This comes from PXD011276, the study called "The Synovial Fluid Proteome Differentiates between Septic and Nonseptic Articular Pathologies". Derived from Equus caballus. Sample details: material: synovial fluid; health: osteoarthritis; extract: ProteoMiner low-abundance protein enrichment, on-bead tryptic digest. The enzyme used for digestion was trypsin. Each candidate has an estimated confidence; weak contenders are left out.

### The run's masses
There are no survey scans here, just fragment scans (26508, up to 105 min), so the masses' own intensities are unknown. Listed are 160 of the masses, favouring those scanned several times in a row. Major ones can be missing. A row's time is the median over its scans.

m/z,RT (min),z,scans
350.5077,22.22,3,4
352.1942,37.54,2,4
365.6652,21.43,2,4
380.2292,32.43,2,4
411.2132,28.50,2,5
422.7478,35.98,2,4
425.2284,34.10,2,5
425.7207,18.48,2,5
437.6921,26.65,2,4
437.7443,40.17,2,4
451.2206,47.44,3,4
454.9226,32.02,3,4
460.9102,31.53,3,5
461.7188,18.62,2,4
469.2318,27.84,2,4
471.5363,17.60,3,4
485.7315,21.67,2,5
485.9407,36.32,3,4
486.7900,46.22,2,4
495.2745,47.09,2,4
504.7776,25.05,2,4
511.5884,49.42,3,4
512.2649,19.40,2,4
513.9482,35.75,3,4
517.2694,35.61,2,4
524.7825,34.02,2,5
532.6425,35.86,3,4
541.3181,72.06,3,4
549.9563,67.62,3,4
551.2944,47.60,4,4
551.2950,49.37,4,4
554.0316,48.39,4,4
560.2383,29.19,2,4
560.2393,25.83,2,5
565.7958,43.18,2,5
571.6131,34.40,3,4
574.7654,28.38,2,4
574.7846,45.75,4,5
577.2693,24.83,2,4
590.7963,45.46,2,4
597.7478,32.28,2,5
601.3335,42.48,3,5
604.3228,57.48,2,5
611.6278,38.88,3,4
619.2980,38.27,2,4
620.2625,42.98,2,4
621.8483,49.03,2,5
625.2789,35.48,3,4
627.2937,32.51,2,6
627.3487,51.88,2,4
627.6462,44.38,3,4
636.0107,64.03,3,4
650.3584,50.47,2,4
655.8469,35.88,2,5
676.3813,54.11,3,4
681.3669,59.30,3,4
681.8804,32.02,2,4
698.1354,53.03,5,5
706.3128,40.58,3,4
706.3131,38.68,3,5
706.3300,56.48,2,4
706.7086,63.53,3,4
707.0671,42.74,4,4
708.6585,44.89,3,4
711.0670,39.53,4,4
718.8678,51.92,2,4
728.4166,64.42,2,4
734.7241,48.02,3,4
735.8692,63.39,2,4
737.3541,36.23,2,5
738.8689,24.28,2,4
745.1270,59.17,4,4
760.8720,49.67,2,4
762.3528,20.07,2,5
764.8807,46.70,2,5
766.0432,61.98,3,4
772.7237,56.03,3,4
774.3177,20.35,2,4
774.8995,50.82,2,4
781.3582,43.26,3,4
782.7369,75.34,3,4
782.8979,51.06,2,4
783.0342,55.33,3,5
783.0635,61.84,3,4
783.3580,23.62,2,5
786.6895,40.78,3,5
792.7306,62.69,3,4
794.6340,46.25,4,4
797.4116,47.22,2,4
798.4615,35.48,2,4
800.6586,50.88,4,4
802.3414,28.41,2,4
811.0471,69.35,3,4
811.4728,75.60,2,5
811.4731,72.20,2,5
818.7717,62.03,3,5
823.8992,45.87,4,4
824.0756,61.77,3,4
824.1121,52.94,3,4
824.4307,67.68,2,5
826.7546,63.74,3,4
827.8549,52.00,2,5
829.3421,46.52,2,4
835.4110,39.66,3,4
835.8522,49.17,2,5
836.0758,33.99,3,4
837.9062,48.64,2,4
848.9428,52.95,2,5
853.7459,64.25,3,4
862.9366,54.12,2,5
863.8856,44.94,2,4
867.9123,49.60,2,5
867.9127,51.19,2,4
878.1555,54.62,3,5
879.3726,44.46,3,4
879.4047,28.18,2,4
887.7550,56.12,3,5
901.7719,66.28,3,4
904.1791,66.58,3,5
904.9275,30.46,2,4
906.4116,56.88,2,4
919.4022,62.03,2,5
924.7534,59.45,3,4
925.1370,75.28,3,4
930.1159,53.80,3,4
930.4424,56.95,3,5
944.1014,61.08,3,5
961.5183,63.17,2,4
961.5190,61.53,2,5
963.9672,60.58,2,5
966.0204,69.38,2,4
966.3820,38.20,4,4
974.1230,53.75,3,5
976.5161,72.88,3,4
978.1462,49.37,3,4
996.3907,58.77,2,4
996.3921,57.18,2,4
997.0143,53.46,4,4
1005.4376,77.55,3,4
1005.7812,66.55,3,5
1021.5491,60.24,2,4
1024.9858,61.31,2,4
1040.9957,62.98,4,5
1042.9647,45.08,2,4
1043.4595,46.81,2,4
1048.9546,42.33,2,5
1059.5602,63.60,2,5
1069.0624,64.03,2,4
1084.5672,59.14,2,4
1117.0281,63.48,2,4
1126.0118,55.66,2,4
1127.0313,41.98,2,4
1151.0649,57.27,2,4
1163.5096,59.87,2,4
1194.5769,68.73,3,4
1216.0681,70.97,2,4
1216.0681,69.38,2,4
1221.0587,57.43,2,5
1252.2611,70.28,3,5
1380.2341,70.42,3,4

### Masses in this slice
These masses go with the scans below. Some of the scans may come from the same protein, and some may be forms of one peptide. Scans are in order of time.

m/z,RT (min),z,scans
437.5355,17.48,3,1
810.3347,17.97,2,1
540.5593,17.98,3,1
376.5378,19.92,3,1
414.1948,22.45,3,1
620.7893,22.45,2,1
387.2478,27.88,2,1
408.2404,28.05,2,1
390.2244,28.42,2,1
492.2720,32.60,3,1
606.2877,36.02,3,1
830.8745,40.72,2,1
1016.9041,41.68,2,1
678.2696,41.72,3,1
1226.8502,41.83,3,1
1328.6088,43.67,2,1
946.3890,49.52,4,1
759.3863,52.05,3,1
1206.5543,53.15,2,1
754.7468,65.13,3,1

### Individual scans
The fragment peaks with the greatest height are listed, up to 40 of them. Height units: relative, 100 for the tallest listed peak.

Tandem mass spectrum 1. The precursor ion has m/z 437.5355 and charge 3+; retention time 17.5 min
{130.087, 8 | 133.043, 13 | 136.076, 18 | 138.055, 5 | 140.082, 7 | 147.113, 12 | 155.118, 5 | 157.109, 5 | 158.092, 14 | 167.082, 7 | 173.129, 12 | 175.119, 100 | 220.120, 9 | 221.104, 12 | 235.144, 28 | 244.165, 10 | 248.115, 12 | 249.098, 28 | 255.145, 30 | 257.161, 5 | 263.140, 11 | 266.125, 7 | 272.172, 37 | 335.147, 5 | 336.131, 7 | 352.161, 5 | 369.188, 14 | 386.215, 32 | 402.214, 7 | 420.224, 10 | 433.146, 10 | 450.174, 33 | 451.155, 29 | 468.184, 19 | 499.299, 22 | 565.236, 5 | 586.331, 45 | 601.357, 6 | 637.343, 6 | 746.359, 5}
Fragment ions: 175.119 y1 +R; 272.172 y2 +P; 386.215 y3 +N; 499.299 y4 +L; 586.331 y5 +S; 746.359 y6 +C(+57.02); 266.125 b2 +QH; 468.184 b4 +SD; 565.236 b5 +P; 157.109 y1-H2O; 158.092 y1-NH3; 255.145 y2-NH3; 369.188 y3-NH3; 248.115 b2-H2O; 249.098 b2-NH3; 335.147 b3-H2O; 336.131 b3-NH3; 450.174 b4-H2O; 451.155 b4-NH3; 133.043 C(cam) immonium
Match: QHSDPC(+57.02)SLNPR, 99%

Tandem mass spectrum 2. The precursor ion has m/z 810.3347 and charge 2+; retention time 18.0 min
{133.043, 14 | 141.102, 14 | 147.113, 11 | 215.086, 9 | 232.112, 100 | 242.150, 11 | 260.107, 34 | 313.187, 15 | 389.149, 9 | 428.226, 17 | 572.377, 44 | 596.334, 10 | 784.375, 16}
Fragment ions: 147.113 y1 +K; 428.226 y4 +HSG; 784.375 y7 +PC(+57.02)V; 260.107 b2 +C(+57.02)V; 389.149 b3 +E; 133.043 a1; 232.112 a2
Match: C(+57.02)VESAEC(+57.02)PC(+57.02)VHSGK, 90%

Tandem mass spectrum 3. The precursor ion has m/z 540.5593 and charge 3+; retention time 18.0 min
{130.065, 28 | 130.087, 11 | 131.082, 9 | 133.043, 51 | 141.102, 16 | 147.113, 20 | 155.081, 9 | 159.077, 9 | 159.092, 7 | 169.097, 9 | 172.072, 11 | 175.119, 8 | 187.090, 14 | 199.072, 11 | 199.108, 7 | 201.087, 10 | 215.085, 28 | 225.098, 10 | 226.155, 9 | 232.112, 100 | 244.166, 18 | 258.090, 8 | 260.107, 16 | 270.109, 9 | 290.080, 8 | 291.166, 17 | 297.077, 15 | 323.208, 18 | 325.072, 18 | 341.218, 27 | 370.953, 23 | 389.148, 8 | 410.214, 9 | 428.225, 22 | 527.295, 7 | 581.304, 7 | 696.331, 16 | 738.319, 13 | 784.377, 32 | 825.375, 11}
Same neutral mass as scan 2, in a different charge state and at about the same time. Recurring here: scan 2's b2, b3, y1, y4 and y7.
Fragment ions: 147.113 y1 +K; 291.166 y3 +SG; 428.225 y4 +H; 527.295 y5 +V; 784.377 y7 +PC(+57.02); 260.107 b2 +C(+57.02)V; 389.148 b3 +E; 130.087 y1-NH3; 410.214 y4-H2O; 133.043 a1; 232.112 a2; 131.082 internal-SA-CO; 159.077 internal-SA; 201.087 internal-AE; 225.098 internal-HS; 258.090 internal-C(+57.02)P; 290.080 internal-EC(+57.02)
Match: C(+57.02)VESAEC(+57.02)PC(+57.02)VHSGK, 99%

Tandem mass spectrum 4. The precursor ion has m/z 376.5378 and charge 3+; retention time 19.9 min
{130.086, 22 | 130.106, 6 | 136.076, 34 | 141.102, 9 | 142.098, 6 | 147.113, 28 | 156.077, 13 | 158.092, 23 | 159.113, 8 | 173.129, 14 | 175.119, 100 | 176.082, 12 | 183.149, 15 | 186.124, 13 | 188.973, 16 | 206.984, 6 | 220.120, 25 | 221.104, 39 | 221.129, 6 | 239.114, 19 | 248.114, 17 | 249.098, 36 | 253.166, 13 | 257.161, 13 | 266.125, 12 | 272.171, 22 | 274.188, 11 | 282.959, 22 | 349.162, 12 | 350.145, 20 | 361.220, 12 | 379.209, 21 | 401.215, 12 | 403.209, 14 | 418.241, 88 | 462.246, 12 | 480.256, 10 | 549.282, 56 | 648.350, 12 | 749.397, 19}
Fragment ions: 175.119 y1 +R; 274.188 y2 +V; 361.220 y3 +S; 418.241 y4 +G; 549.282 y5 +M; 648.350 y6 +V; 749.397 y7 +T; 379.209 b3 +IQH; 480.256 b4 +T; 158.092 y1-NH3; 257.161 y2-NH3; 401.215 y4-NH3; 462.246 b4-H2O; 221.104 internal-HT-H2O; 239.114 internal-HT; 266.125 internal-QH
Match: IQHTVMGSVR, 99%

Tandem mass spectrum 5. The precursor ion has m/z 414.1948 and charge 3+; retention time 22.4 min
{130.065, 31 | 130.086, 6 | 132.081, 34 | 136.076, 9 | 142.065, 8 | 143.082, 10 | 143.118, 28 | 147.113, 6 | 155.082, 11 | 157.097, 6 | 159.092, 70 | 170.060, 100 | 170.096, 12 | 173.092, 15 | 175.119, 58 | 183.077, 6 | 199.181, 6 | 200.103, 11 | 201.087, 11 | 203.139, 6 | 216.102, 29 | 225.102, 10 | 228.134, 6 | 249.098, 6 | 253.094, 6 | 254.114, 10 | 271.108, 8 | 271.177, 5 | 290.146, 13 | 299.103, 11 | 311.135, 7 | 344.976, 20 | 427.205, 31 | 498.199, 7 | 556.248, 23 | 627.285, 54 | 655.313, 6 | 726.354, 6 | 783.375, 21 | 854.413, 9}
Fragment ions: 175.119 y1 +R; 290.146 y2 +D; 427.205 y3 +H; 556.248 y4 +E; 627.285 y5 +A; 726.354 y6 +V; 783.375 y7 +G; 854.413 y8 +A; 200.103 internal-AAG; 228.134 internal-AGV; 159.092 W immonium
Match: WEAAGVAEHDR, 99%

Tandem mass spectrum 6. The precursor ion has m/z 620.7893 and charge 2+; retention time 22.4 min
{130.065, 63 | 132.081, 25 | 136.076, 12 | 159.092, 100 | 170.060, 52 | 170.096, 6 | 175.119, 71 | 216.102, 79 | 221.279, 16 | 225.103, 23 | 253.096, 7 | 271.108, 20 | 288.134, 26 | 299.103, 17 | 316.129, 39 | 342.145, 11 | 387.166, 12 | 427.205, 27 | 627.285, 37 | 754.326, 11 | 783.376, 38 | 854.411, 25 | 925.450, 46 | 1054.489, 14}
The same neutral mass as scan 5, in a different charge state and at about the same time. The peaks in common include that scan's y1, y3, y5, y7 and y8.
Fragment ions: 175.119 y1 +R; 427.205 y3 +HD; 627.285 y5 +AE; 783.376 y7 +GV; 854.411 y8 +A; 925.450 y9 +A; 1054.489 y10 +E; 316.129 b2 +WE; 387.166 b3 +A; 288.134 a2; 159.092 W immonium
Match: WEAAGVAEHDR, 99%

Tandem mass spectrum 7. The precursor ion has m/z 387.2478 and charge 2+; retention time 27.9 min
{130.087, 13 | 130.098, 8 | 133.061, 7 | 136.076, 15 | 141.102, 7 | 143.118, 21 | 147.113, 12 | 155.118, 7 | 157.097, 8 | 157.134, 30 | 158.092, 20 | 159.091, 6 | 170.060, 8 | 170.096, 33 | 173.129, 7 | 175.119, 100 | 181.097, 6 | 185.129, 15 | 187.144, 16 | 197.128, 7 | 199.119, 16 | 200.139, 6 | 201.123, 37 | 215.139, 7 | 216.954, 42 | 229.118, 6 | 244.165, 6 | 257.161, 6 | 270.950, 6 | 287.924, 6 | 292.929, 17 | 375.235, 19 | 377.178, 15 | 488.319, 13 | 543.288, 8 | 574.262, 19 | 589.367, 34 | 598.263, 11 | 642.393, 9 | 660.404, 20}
Fragment ions: 175.119 y1 +R; 375.235 y3 +TV; 488.319 y4 +L; 589.367 y5 +T; 660.404 y6 +A; 185.129 b2 +LA; 158.092 y1-NH3; 257.161 y2-NH3; 642.393 y6-H2O; 157.134 a2; 173.129 internal-TV-CO; 187.144 internal-TL-CO; 197.128 internal-TL-H2O; 201.123 internal-TV; 215.139 internal-TL
Match: LATLTVR, 99%

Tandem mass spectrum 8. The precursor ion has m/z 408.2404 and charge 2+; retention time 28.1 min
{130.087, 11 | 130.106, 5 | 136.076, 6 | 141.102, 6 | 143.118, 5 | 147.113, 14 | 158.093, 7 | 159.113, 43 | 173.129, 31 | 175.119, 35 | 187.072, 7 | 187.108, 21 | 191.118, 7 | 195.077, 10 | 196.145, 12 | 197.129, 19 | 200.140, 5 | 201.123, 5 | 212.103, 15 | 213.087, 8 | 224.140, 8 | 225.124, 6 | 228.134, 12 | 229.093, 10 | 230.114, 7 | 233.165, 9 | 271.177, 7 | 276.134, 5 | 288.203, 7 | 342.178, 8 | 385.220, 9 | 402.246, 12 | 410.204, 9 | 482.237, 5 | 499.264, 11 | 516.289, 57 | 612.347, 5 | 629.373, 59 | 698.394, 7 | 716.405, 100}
Fragment ions: 175.119 y1 +R; 288.203 y2 +L; 402.246 y3 +N; 516.289 y4 +N; 629.373 y5 +L; 716.405 y6 +S; 187.108 b2 +VS; 158.093 y1-NH3; 271.177 y2-NH3; 385.220 y3-NH3; 499.264 y4-NH3; 612.347 y5-NH3; 698.394 y6-H2O; 159.113 a2; 173.129 internal-SL-CO; 200.140 internal-LN-CO; 201.123 internal-SL; 228.134 internal-LN; 229.093 internal-NN; 342.178 internal-LNN
Match: VSLNNLR, 99%

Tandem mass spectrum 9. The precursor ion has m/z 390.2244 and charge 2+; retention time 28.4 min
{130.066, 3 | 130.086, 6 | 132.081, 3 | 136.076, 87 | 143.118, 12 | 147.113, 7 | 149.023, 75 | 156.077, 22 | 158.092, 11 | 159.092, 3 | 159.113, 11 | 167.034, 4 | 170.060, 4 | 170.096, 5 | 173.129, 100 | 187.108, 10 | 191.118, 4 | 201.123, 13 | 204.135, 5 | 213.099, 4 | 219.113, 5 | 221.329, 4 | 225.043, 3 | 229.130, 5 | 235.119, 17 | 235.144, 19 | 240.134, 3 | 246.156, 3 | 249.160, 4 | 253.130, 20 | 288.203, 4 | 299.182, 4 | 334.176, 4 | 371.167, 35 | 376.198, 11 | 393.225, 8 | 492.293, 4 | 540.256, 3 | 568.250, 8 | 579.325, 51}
Fragment ions: 246.156 y2 +AR; 393.225 y3 +F; 492.293 y4 +V; 579.325 y5 +S; 201.123 b2 +TV; 158.092 y1-NH3; 229.130 y2-NH3; 376.198 y3-NH3; 173.129 a2; 334.176 internal-SVF
Match: TVSVFAR, 90%

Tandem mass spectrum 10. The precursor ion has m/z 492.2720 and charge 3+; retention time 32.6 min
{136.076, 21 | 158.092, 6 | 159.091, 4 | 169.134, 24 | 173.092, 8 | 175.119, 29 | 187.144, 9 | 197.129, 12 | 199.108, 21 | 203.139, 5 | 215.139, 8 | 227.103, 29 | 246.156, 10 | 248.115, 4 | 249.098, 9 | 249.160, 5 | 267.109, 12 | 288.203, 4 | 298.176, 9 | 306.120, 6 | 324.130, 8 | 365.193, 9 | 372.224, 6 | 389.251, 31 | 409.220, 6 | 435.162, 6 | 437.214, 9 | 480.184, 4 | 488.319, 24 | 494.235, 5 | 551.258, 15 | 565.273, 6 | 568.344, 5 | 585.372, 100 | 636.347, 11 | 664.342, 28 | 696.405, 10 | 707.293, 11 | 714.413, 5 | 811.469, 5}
Fragment ions: 175.119 y1 +R; 288.203 y2 +L; 389.251 y3 +T; 488.319 y4 +V; 585.372 y5 +P; 714.413 y6 +E; 811.469 y7 +P; 365.193 b3 +VQH; 494.235 b4 +E; 551.258 b5 +G; 664.342 b6 +L; 158.092 y1-NH3; 372.224 y3-NH3; 568.344 y5-NH3; 696.405 y6-H2O; 636.347 a6; 169.134 internal-PV-CO; 187.144 internal-TL-CO; 197.129 internal-PV; 199.108 internal-PE-CO; 215.139 internal-TL; 227.103 internal-PE; 249.098 internal-HE-H2O; 267.109 internal-HE; 298.176 internal-PVT; 306.120 internal-HEG-H2O; 324.130 internal-HEG; 437.214 internal-HEGL
Match: VQHEGLPEPVTLR, 99%

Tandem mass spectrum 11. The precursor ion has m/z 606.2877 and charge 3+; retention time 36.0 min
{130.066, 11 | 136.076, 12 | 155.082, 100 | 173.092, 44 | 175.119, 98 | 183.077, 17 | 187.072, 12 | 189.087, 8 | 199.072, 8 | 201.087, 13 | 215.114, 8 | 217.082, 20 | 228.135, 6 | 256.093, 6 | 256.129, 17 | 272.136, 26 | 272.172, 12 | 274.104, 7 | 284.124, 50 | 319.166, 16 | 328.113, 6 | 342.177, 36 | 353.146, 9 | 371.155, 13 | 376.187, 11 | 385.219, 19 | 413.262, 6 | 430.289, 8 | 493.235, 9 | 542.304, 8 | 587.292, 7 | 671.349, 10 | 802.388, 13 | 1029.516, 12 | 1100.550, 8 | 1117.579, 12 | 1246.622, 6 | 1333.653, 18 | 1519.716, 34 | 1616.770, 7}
Fragment ions: 175.119 y1 +R; 430.289 y3 +VR; 1117.579 y10; 1246.622 y11 +E; 1333.653 y12 +S; 1519.716 y14 +GE; 1616.770 y15 +P; 201.087 b2 +EA; 413.262 y3-NH3; 542.304 y4-NH3; 671.349 y5-NH3; 802.388 y6-NH3; 1029.516 y9-NH3; 1100.550 y10-NH3; 183.077 b2-H2O; 173.092 a2; 155.082 internal-PG; 187.072 internal-GE; 189.087 internal-ES-CO; 199.072 internal-ES-H2O; 217.082 internal-ES; 228.135 internal-GGL; 256.093 internal-GES-H2O; 274.104 internal-GES; 284.124 internal-PGE; 371.155 internal-PGES; 385.219 internal-EVR
Match: EAPGESEAGGLMEEVRR, 90%

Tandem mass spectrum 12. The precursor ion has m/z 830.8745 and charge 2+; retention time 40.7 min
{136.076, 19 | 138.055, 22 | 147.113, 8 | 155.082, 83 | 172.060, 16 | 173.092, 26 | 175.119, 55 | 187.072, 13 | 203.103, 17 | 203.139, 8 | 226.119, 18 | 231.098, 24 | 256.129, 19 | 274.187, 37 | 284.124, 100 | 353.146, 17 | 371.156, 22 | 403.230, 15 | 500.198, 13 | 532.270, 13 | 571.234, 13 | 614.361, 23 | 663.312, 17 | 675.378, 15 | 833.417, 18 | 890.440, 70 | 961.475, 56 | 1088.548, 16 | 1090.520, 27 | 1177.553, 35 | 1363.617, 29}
Against scan 11, this peptide measures about 156.11 Da lighter. The peaks in common include scan 11's y1. Moved by the same mass: that scan's y3 to 274.187 (y2 here), y10 to 961.475 (y9 here), y11 to 1090.520 (y10 here), y12 to 1177.553 (y11 here), y14 to 1363.617 (y13 here).
Fragment ions: 175.119 y1 +R; 274.187 y2 +V; 403.230 y3 +E; 532.270 y4 +E; 663.312 y5 +M; 833.417 y7 +GL; 890.440 y8 +G; 961.475 y9 +A; 1090.520 y10 +E; 1177.553 y11 +S; 1363.617 y13 +GE; 571.234 b6; 173.092 a2; 155.082 internal-PG; 187.072 internal-GE; 226.119 internal-APG; 284.124 internal-PGE; 371.156 internal-PGES; 500.198 internal-PGESE
Match: EAPGESEAGGLMEEVR, 99%

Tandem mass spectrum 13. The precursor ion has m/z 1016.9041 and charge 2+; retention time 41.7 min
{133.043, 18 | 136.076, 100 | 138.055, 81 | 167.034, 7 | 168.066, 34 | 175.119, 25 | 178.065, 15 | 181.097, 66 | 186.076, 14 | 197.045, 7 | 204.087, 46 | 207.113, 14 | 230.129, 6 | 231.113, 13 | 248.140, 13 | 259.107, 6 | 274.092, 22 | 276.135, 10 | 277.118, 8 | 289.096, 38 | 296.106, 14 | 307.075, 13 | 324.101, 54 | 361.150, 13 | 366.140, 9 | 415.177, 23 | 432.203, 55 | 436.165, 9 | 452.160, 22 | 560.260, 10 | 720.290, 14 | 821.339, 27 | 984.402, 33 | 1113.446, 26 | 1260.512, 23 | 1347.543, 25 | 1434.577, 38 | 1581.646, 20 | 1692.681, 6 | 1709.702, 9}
Fragment ions: 175.119 y1 +R; 432.203 y3 +PC(+57.02); 560.260 y4 +Q; 720.290 y5 +C(+57.02); 821.339 y6 +T; 984.402 y7 +Y; 1113.446 y8 +E; 1260.512 y9 +F; 1347.543 y10 +S; 1434.577 y11 +S; 1581.646 y12 +F; 1709.702 y13 +Q; 324.101 b2 +YC(+57.02); 452.160 b3 +Q; 415.177 y3-NH3; 1692.681 y13-NH3; 296.106 a2; 248.140 internal-QF-CO; 259.107 internal-FE-H2O; 276.135 internal-QF; 277.118 internal-FE; 289.096 internal-C(+57.02)Q; 436.165 internal-C(+57.02)QF; 133.043 C(cam) immonium; 136.076 Y immonium
Match: YC(+57.02)QFSSFEYTC(+57.02)QPC(+57.02)R, 99%

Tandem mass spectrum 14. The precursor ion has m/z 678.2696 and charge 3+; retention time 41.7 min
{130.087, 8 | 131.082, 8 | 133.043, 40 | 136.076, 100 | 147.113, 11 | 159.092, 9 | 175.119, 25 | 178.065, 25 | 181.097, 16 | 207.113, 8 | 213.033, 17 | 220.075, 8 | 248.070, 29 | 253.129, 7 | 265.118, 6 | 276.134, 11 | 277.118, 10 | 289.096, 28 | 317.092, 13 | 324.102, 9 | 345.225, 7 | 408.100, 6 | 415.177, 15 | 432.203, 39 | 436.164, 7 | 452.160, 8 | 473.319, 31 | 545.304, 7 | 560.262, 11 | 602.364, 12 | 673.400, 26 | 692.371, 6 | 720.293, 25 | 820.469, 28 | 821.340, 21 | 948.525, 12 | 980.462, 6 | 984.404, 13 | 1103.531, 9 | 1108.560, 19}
The same neutral mass as scan 13, at another charge and at about the same time. Recurring here: that scan's b2, b3, y1, y3, y4, y5, y6 and y7.
Fragment ions: 175.119 y1 +R; 432.203 y3 +PC(+57.02); 560.262 y4 +Q; 720.293 y5 +C(+57.02); 821.340 y6 +T; 984.404 y7 +Y; 324.102 b2 +YC(+57.02); 452.160 b3 +Q; 415.177 y3-NH3; 436.164 internal-C(+57.02)QF; 133.043 C(cam) immonium; 136.076 Y immonium
Match: YC(+57.02)QFSSFEYTC(+57.02)QPC(+57.02)R, 99%

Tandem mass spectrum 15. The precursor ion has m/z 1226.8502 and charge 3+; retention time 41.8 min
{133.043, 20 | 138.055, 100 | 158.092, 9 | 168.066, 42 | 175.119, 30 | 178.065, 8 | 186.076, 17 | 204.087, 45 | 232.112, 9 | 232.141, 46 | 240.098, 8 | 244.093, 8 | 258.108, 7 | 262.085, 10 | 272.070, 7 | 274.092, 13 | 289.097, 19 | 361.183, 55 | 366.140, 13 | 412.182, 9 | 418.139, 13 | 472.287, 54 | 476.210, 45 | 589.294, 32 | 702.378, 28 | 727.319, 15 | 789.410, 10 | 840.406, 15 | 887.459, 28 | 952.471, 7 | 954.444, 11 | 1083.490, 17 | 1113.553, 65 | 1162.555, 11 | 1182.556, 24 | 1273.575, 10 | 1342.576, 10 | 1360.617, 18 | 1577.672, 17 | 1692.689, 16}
Fragment ions: 175.119 y1 +R; 232.141 y2 +G; 361.183 y3 +E; 476.210 y4 +D; 589.294 y5 +L; 702.378 y6 +L; 887.459 y8 +GQ; 1113.553 y10 +PE; 1273.575 y11 +C(+57.02); 1360.617 y12 +S; 1577.672 y14 +GC(+57.02); 1692.689 y15 +D; 262.085 b2 +TC(+57.02); 727.319 b6; 840.406 b7 +I; 954.444 b8 +N; 1083.490 b9 +E; 1182.556 b10 +V; 1342.576 b11 +C(+57.02); 158.092 y1-NH3; 240.098 internal-QE-H2O; 244.093 internal-NE; 258.108 internal-QE; 289.097 internal-C(+57.02)Q; 412.182 internal-PEGQ; 418.139 internal-C(+57.02)QE; 133.043 C(cam) immonium
Match: TC(+57.02)QSLHINEVC(+57.02)QEQC(+57.02)VDGC(+57.02)SC(+57.02)PEGQLLDEGR, 99%

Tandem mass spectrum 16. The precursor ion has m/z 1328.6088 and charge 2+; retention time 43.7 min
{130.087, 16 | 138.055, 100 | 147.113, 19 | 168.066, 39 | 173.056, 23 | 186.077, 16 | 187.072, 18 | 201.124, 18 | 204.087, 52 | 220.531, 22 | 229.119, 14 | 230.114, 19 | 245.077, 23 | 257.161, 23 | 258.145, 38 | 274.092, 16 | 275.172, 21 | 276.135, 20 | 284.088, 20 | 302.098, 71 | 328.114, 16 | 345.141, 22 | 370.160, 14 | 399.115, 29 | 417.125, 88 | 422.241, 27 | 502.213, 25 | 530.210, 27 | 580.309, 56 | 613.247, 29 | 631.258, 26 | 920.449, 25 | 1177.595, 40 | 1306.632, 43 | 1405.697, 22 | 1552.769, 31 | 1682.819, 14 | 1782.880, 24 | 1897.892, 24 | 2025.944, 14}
Fragment ions: 147.113 y1 +K; 275.172 y2 +Q; 422.241 y3 +F; 580.309 y5 +GT; 920.449 y9; 1177.595 y11 +TR; 1306.632 y12 +E; 1405.697 y13 +V; 1552.769 y14 +F; 1782.880 y16 +TE; 1897.892 y17 +D; 2025.944 y18 +Q; 173.056 b2 +DG; 302.098 b3 +E; 417.125 b4 +D; 530.210 b5 +L; 631.258 b6 +T; 130.087 y1-NH3; 257.161 y2-H2O; 258.145 y2-NH3; 284.088 b3-H2O; 399.115 b4-H2O; 613.247 b6-H2O; 502.213 a5; 187.072 internal-GE; 201.124 internal-DL-CO; 229.119 internal-DL; 230.114 internal-TQ; 245.077 internal-ED; 276.135 internal-FQ; 345.141 internal-TQD
Match: DGEDLTQDTEFVETRPAGDGTFQK, 99%

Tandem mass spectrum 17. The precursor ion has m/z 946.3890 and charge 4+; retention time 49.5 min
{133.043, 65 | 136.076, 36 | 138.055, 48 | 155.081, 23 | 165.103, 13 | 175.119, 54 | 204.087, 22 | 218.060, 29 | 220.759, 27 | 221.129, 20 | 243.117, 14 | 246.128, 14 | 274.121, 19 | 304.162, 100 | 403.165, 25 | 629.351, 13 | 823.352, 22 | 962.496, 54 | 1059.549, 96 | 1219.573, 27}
Fragment ions: 175.119 y1 +R; 304.162 y2 +E; 962.496 y8; 1059.549 y9 +P; 1219.573 y10 +C(+57.02); 823.352 b7; 155.081 internal-PG; 218.060 internal-GC(+57.02); 246.128 internal-C(+57.02)L-CO; 274.121 internal-C(+57.02)L; 403.165 internal-C(+57.02)LE; 133.043 C(cam) immonium; 136.076 Y immonium
Match: TC(+57.02)HSLSHPDEEC(+57.02)DEVC(+57.02)LEGC(+57.02)FC(+57.02)PPGLYLDER picked at isotope +1, 60% / other, 40%

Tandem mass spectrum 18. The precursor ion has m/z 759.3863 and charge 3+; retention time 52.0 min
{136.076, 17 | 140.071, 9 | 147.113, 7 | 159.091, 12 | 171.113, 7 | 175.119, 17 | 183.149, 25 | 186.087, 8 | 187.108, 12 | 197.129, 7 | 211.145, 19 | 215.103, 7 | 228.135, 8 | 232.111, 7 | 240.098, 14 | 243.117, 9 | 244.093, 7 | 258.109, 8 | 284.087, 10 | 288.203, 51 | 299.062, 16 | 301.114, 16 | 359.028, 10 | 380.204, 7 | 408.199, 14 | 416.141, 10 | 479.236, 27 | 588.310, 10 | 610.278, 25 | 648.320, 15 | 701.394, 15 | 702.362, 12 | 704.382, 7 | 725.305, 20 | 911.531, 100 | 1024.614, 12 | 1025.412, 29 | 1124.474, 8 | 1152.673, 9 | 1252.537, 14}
Fragment ions: 175.119 y1 +R; 288.203 y2 +L; 588.310 y5 +QGD; 701.394 y6 +L; 911.531 y8 +PL; 1024.614 y9 +I; 1152.673 y10 +Q; 408.199 b5; 479.236 b6 +A; 610.278 b7 +M; 725.305 b8 +D; 1025.412 b11 +GQD; 1124.474 b12 +V; 1252.537 b13 +Q; 380.204 a5; 171.113 internal-VA; 183.149 internal-IP-CO; 186.087 internal-GQ; 187.108 internal-DV-CO; 211.145 internal-IP; 215.103 internal-DV; 228.135 internal-VQ; 244.093 internal-QD; 301.114 internal-DGQ; 416.141 internal-DGQD
Match: HGGGVAMDGQDVQIPLLQGDLR, 99%

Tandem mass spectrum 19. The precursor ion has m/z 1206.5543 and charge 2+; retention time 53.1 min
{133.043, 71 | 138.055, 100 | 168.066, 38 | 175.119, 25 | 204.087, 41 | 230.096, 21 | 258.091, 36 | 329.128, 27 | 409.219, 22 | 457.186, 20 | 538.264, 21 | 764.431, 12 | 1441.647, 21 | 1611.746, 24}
Fragment ions: 175.119 y1 +R; 409.219 y3 +YA; 538.264 y4 +E; 764.431 y6 +LL; 1441.647 y12; 1611.746 y14 +GL; 329.128 internal-PC(+57.02)A; 457.186 internal-PC(+57.02)AQ; 133.043 C(cam) immonium
Match: ALC(+57.02)PC(+57.02)AQGLQC(+57.02)SC(+57.02)AALLEYAR, 90%

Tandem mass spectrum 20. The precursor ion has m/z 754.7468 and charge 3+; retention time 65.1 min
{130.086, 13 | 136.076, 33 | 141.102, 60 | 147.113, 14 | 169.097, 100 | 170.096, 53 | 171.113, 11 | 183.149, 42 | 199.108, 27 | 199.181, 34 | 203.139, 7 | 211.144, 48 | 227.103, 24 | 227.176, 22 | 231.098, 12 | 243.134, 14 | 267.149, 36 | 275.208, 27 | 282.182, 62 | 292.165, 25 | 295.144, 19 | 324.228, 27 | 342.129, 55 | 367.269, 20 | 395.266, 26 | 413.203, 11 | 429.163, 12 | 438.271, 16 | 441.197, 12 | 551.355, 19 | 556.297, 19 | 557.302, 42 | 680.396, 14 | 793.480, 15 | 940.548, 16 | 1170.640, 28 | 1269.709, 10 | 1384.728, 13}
Fragment ions: 147.113 y1 +K; 275.208 y2 +K; 438.271 y3 +Y; 551.355 y4 +L; 680.396 y5 +E; 793.480 y6 +L; 940.548 y7 +F; 1170.640 y9 +TE; 1269.709 y10 +V; 1384.728 y11 +D; 169.097 b2 +AP; 282.182 b3 +I; 395.266 b4 +I; 130.086 y1-NH3; 141.102 a2; 367.269 a4; 171.113 internal-LG; 183.149 internal-PI-CO; 199.108 internal-PE-CO; 199.181 internal-II-CO; 211.144 internal-PI; 227.103 internal-PE; 227.176 internal-II; 231.098 internal-TE; 243.134 internal-LE; 292.165 internal-YK; 324.228 internal-PII; 342.129 internal-PED; 429.163 internal-SPED; 441.197 internal-PEDV; 136.076 Y immonium
Match: APIILGSPEDVTEFLELYKK, 99%

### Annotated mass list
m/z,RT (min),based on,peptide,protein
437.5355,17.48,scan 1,QHSDPC(+57.02)SLNPR,VWF
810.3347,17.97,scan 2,C(+57.02)VESAEC(+57.02)PC(+57.02)VHSGK,VWF
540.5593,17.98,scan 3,C(+57.02)VESAEC(+57.02)PC(+57.02)VHSGK,VWF
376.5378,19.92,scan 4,IQHTVMGSVR,VWF
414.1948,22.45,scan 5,WEAAGVAEHDR,Ig-like domain-containing protein (A0A3Q2HJE2)
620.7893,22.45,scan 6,WEAAGVAEHDR,Ig-like domain-containing protein (A0A3Q2HJE2)
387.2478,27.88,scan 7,LATLTVR,PCYOX1
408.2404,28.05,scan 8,VSLNNLR,Ig-like domain-containing protein (A0A3Q2HJE2)
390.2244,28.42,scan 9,TVSVFAR,VWF
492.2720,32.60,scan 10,VQHEGLPEPVTLR,Ig-like domain-containing protein (A0A3Q2HJE2)
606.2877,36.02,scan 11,EAPGESEAGGLMEEVRR,DKK3
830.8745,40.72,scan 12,EAPGESEAGGLMEEVR,DKK3
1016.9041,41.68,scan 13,YC(+57.02)QFSSFEYTC(+57.02)QPC(+57.02)R,DKK3
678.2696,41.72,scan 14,YC(+57.02)QFSSFEYTC(+57.02)QPC(+57.02)R,DKK3
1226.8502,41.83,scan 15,TC(+57.02)QSLHINEVC(+57.02)QEQC(+57.02)VDGC(+57.02)SC(+57.02)PEGQLLDEGR,VWF
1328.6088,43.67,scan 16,DGEDLTQDTEFVETRPAGDGTFQK,Ig-like domain-containing protein (A0A3Q2HJE2)
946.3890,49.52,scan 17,TC(+57.02)HSLSHPDEEC(+57.02)DEVC(+57.02)LEGC(+57.02)FC(+57.02)PPGLYLDER picked at isotope +1 (uncertain),"VWF, if the peptide is right"
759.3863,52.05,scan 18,HGGGVAMDGQDVQIPLLQGDLR,VWF
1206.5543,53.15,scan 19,ALC(+57.02)PC(+57.02)AQGLQC(+57.02)SC(+57.02)AALLEYAR,VWF
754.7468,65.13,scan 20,APIILGSPEDVTEFLELYKK,FBP1

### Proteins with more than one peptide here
- Scans 1, 2, 3, 4, 9, 15, 18 and 19: 7 peptides of von Willebrand factor (VWF, A0A9L0R734). These scans cover residues 345-351, 368-388, 426-470, 575-606 and 680-690 of its 2928 residues. Scan 17 may belong here too.
- Scans 5, 6, 8, 10 and 16: 4 peptides of Ig-like domain-containing protein (A0A3Q2HJE2). These scans cover residues 100-106, 171-181, 244-267 and 285-297 of its 354 residues.
- Scans 11, 12, 13 and 14: 3 peptides of Dickkopf-related protein 3 (DKK3, F6WE78). These scans cover residues 276-290 and 421-437 of its 467 residues.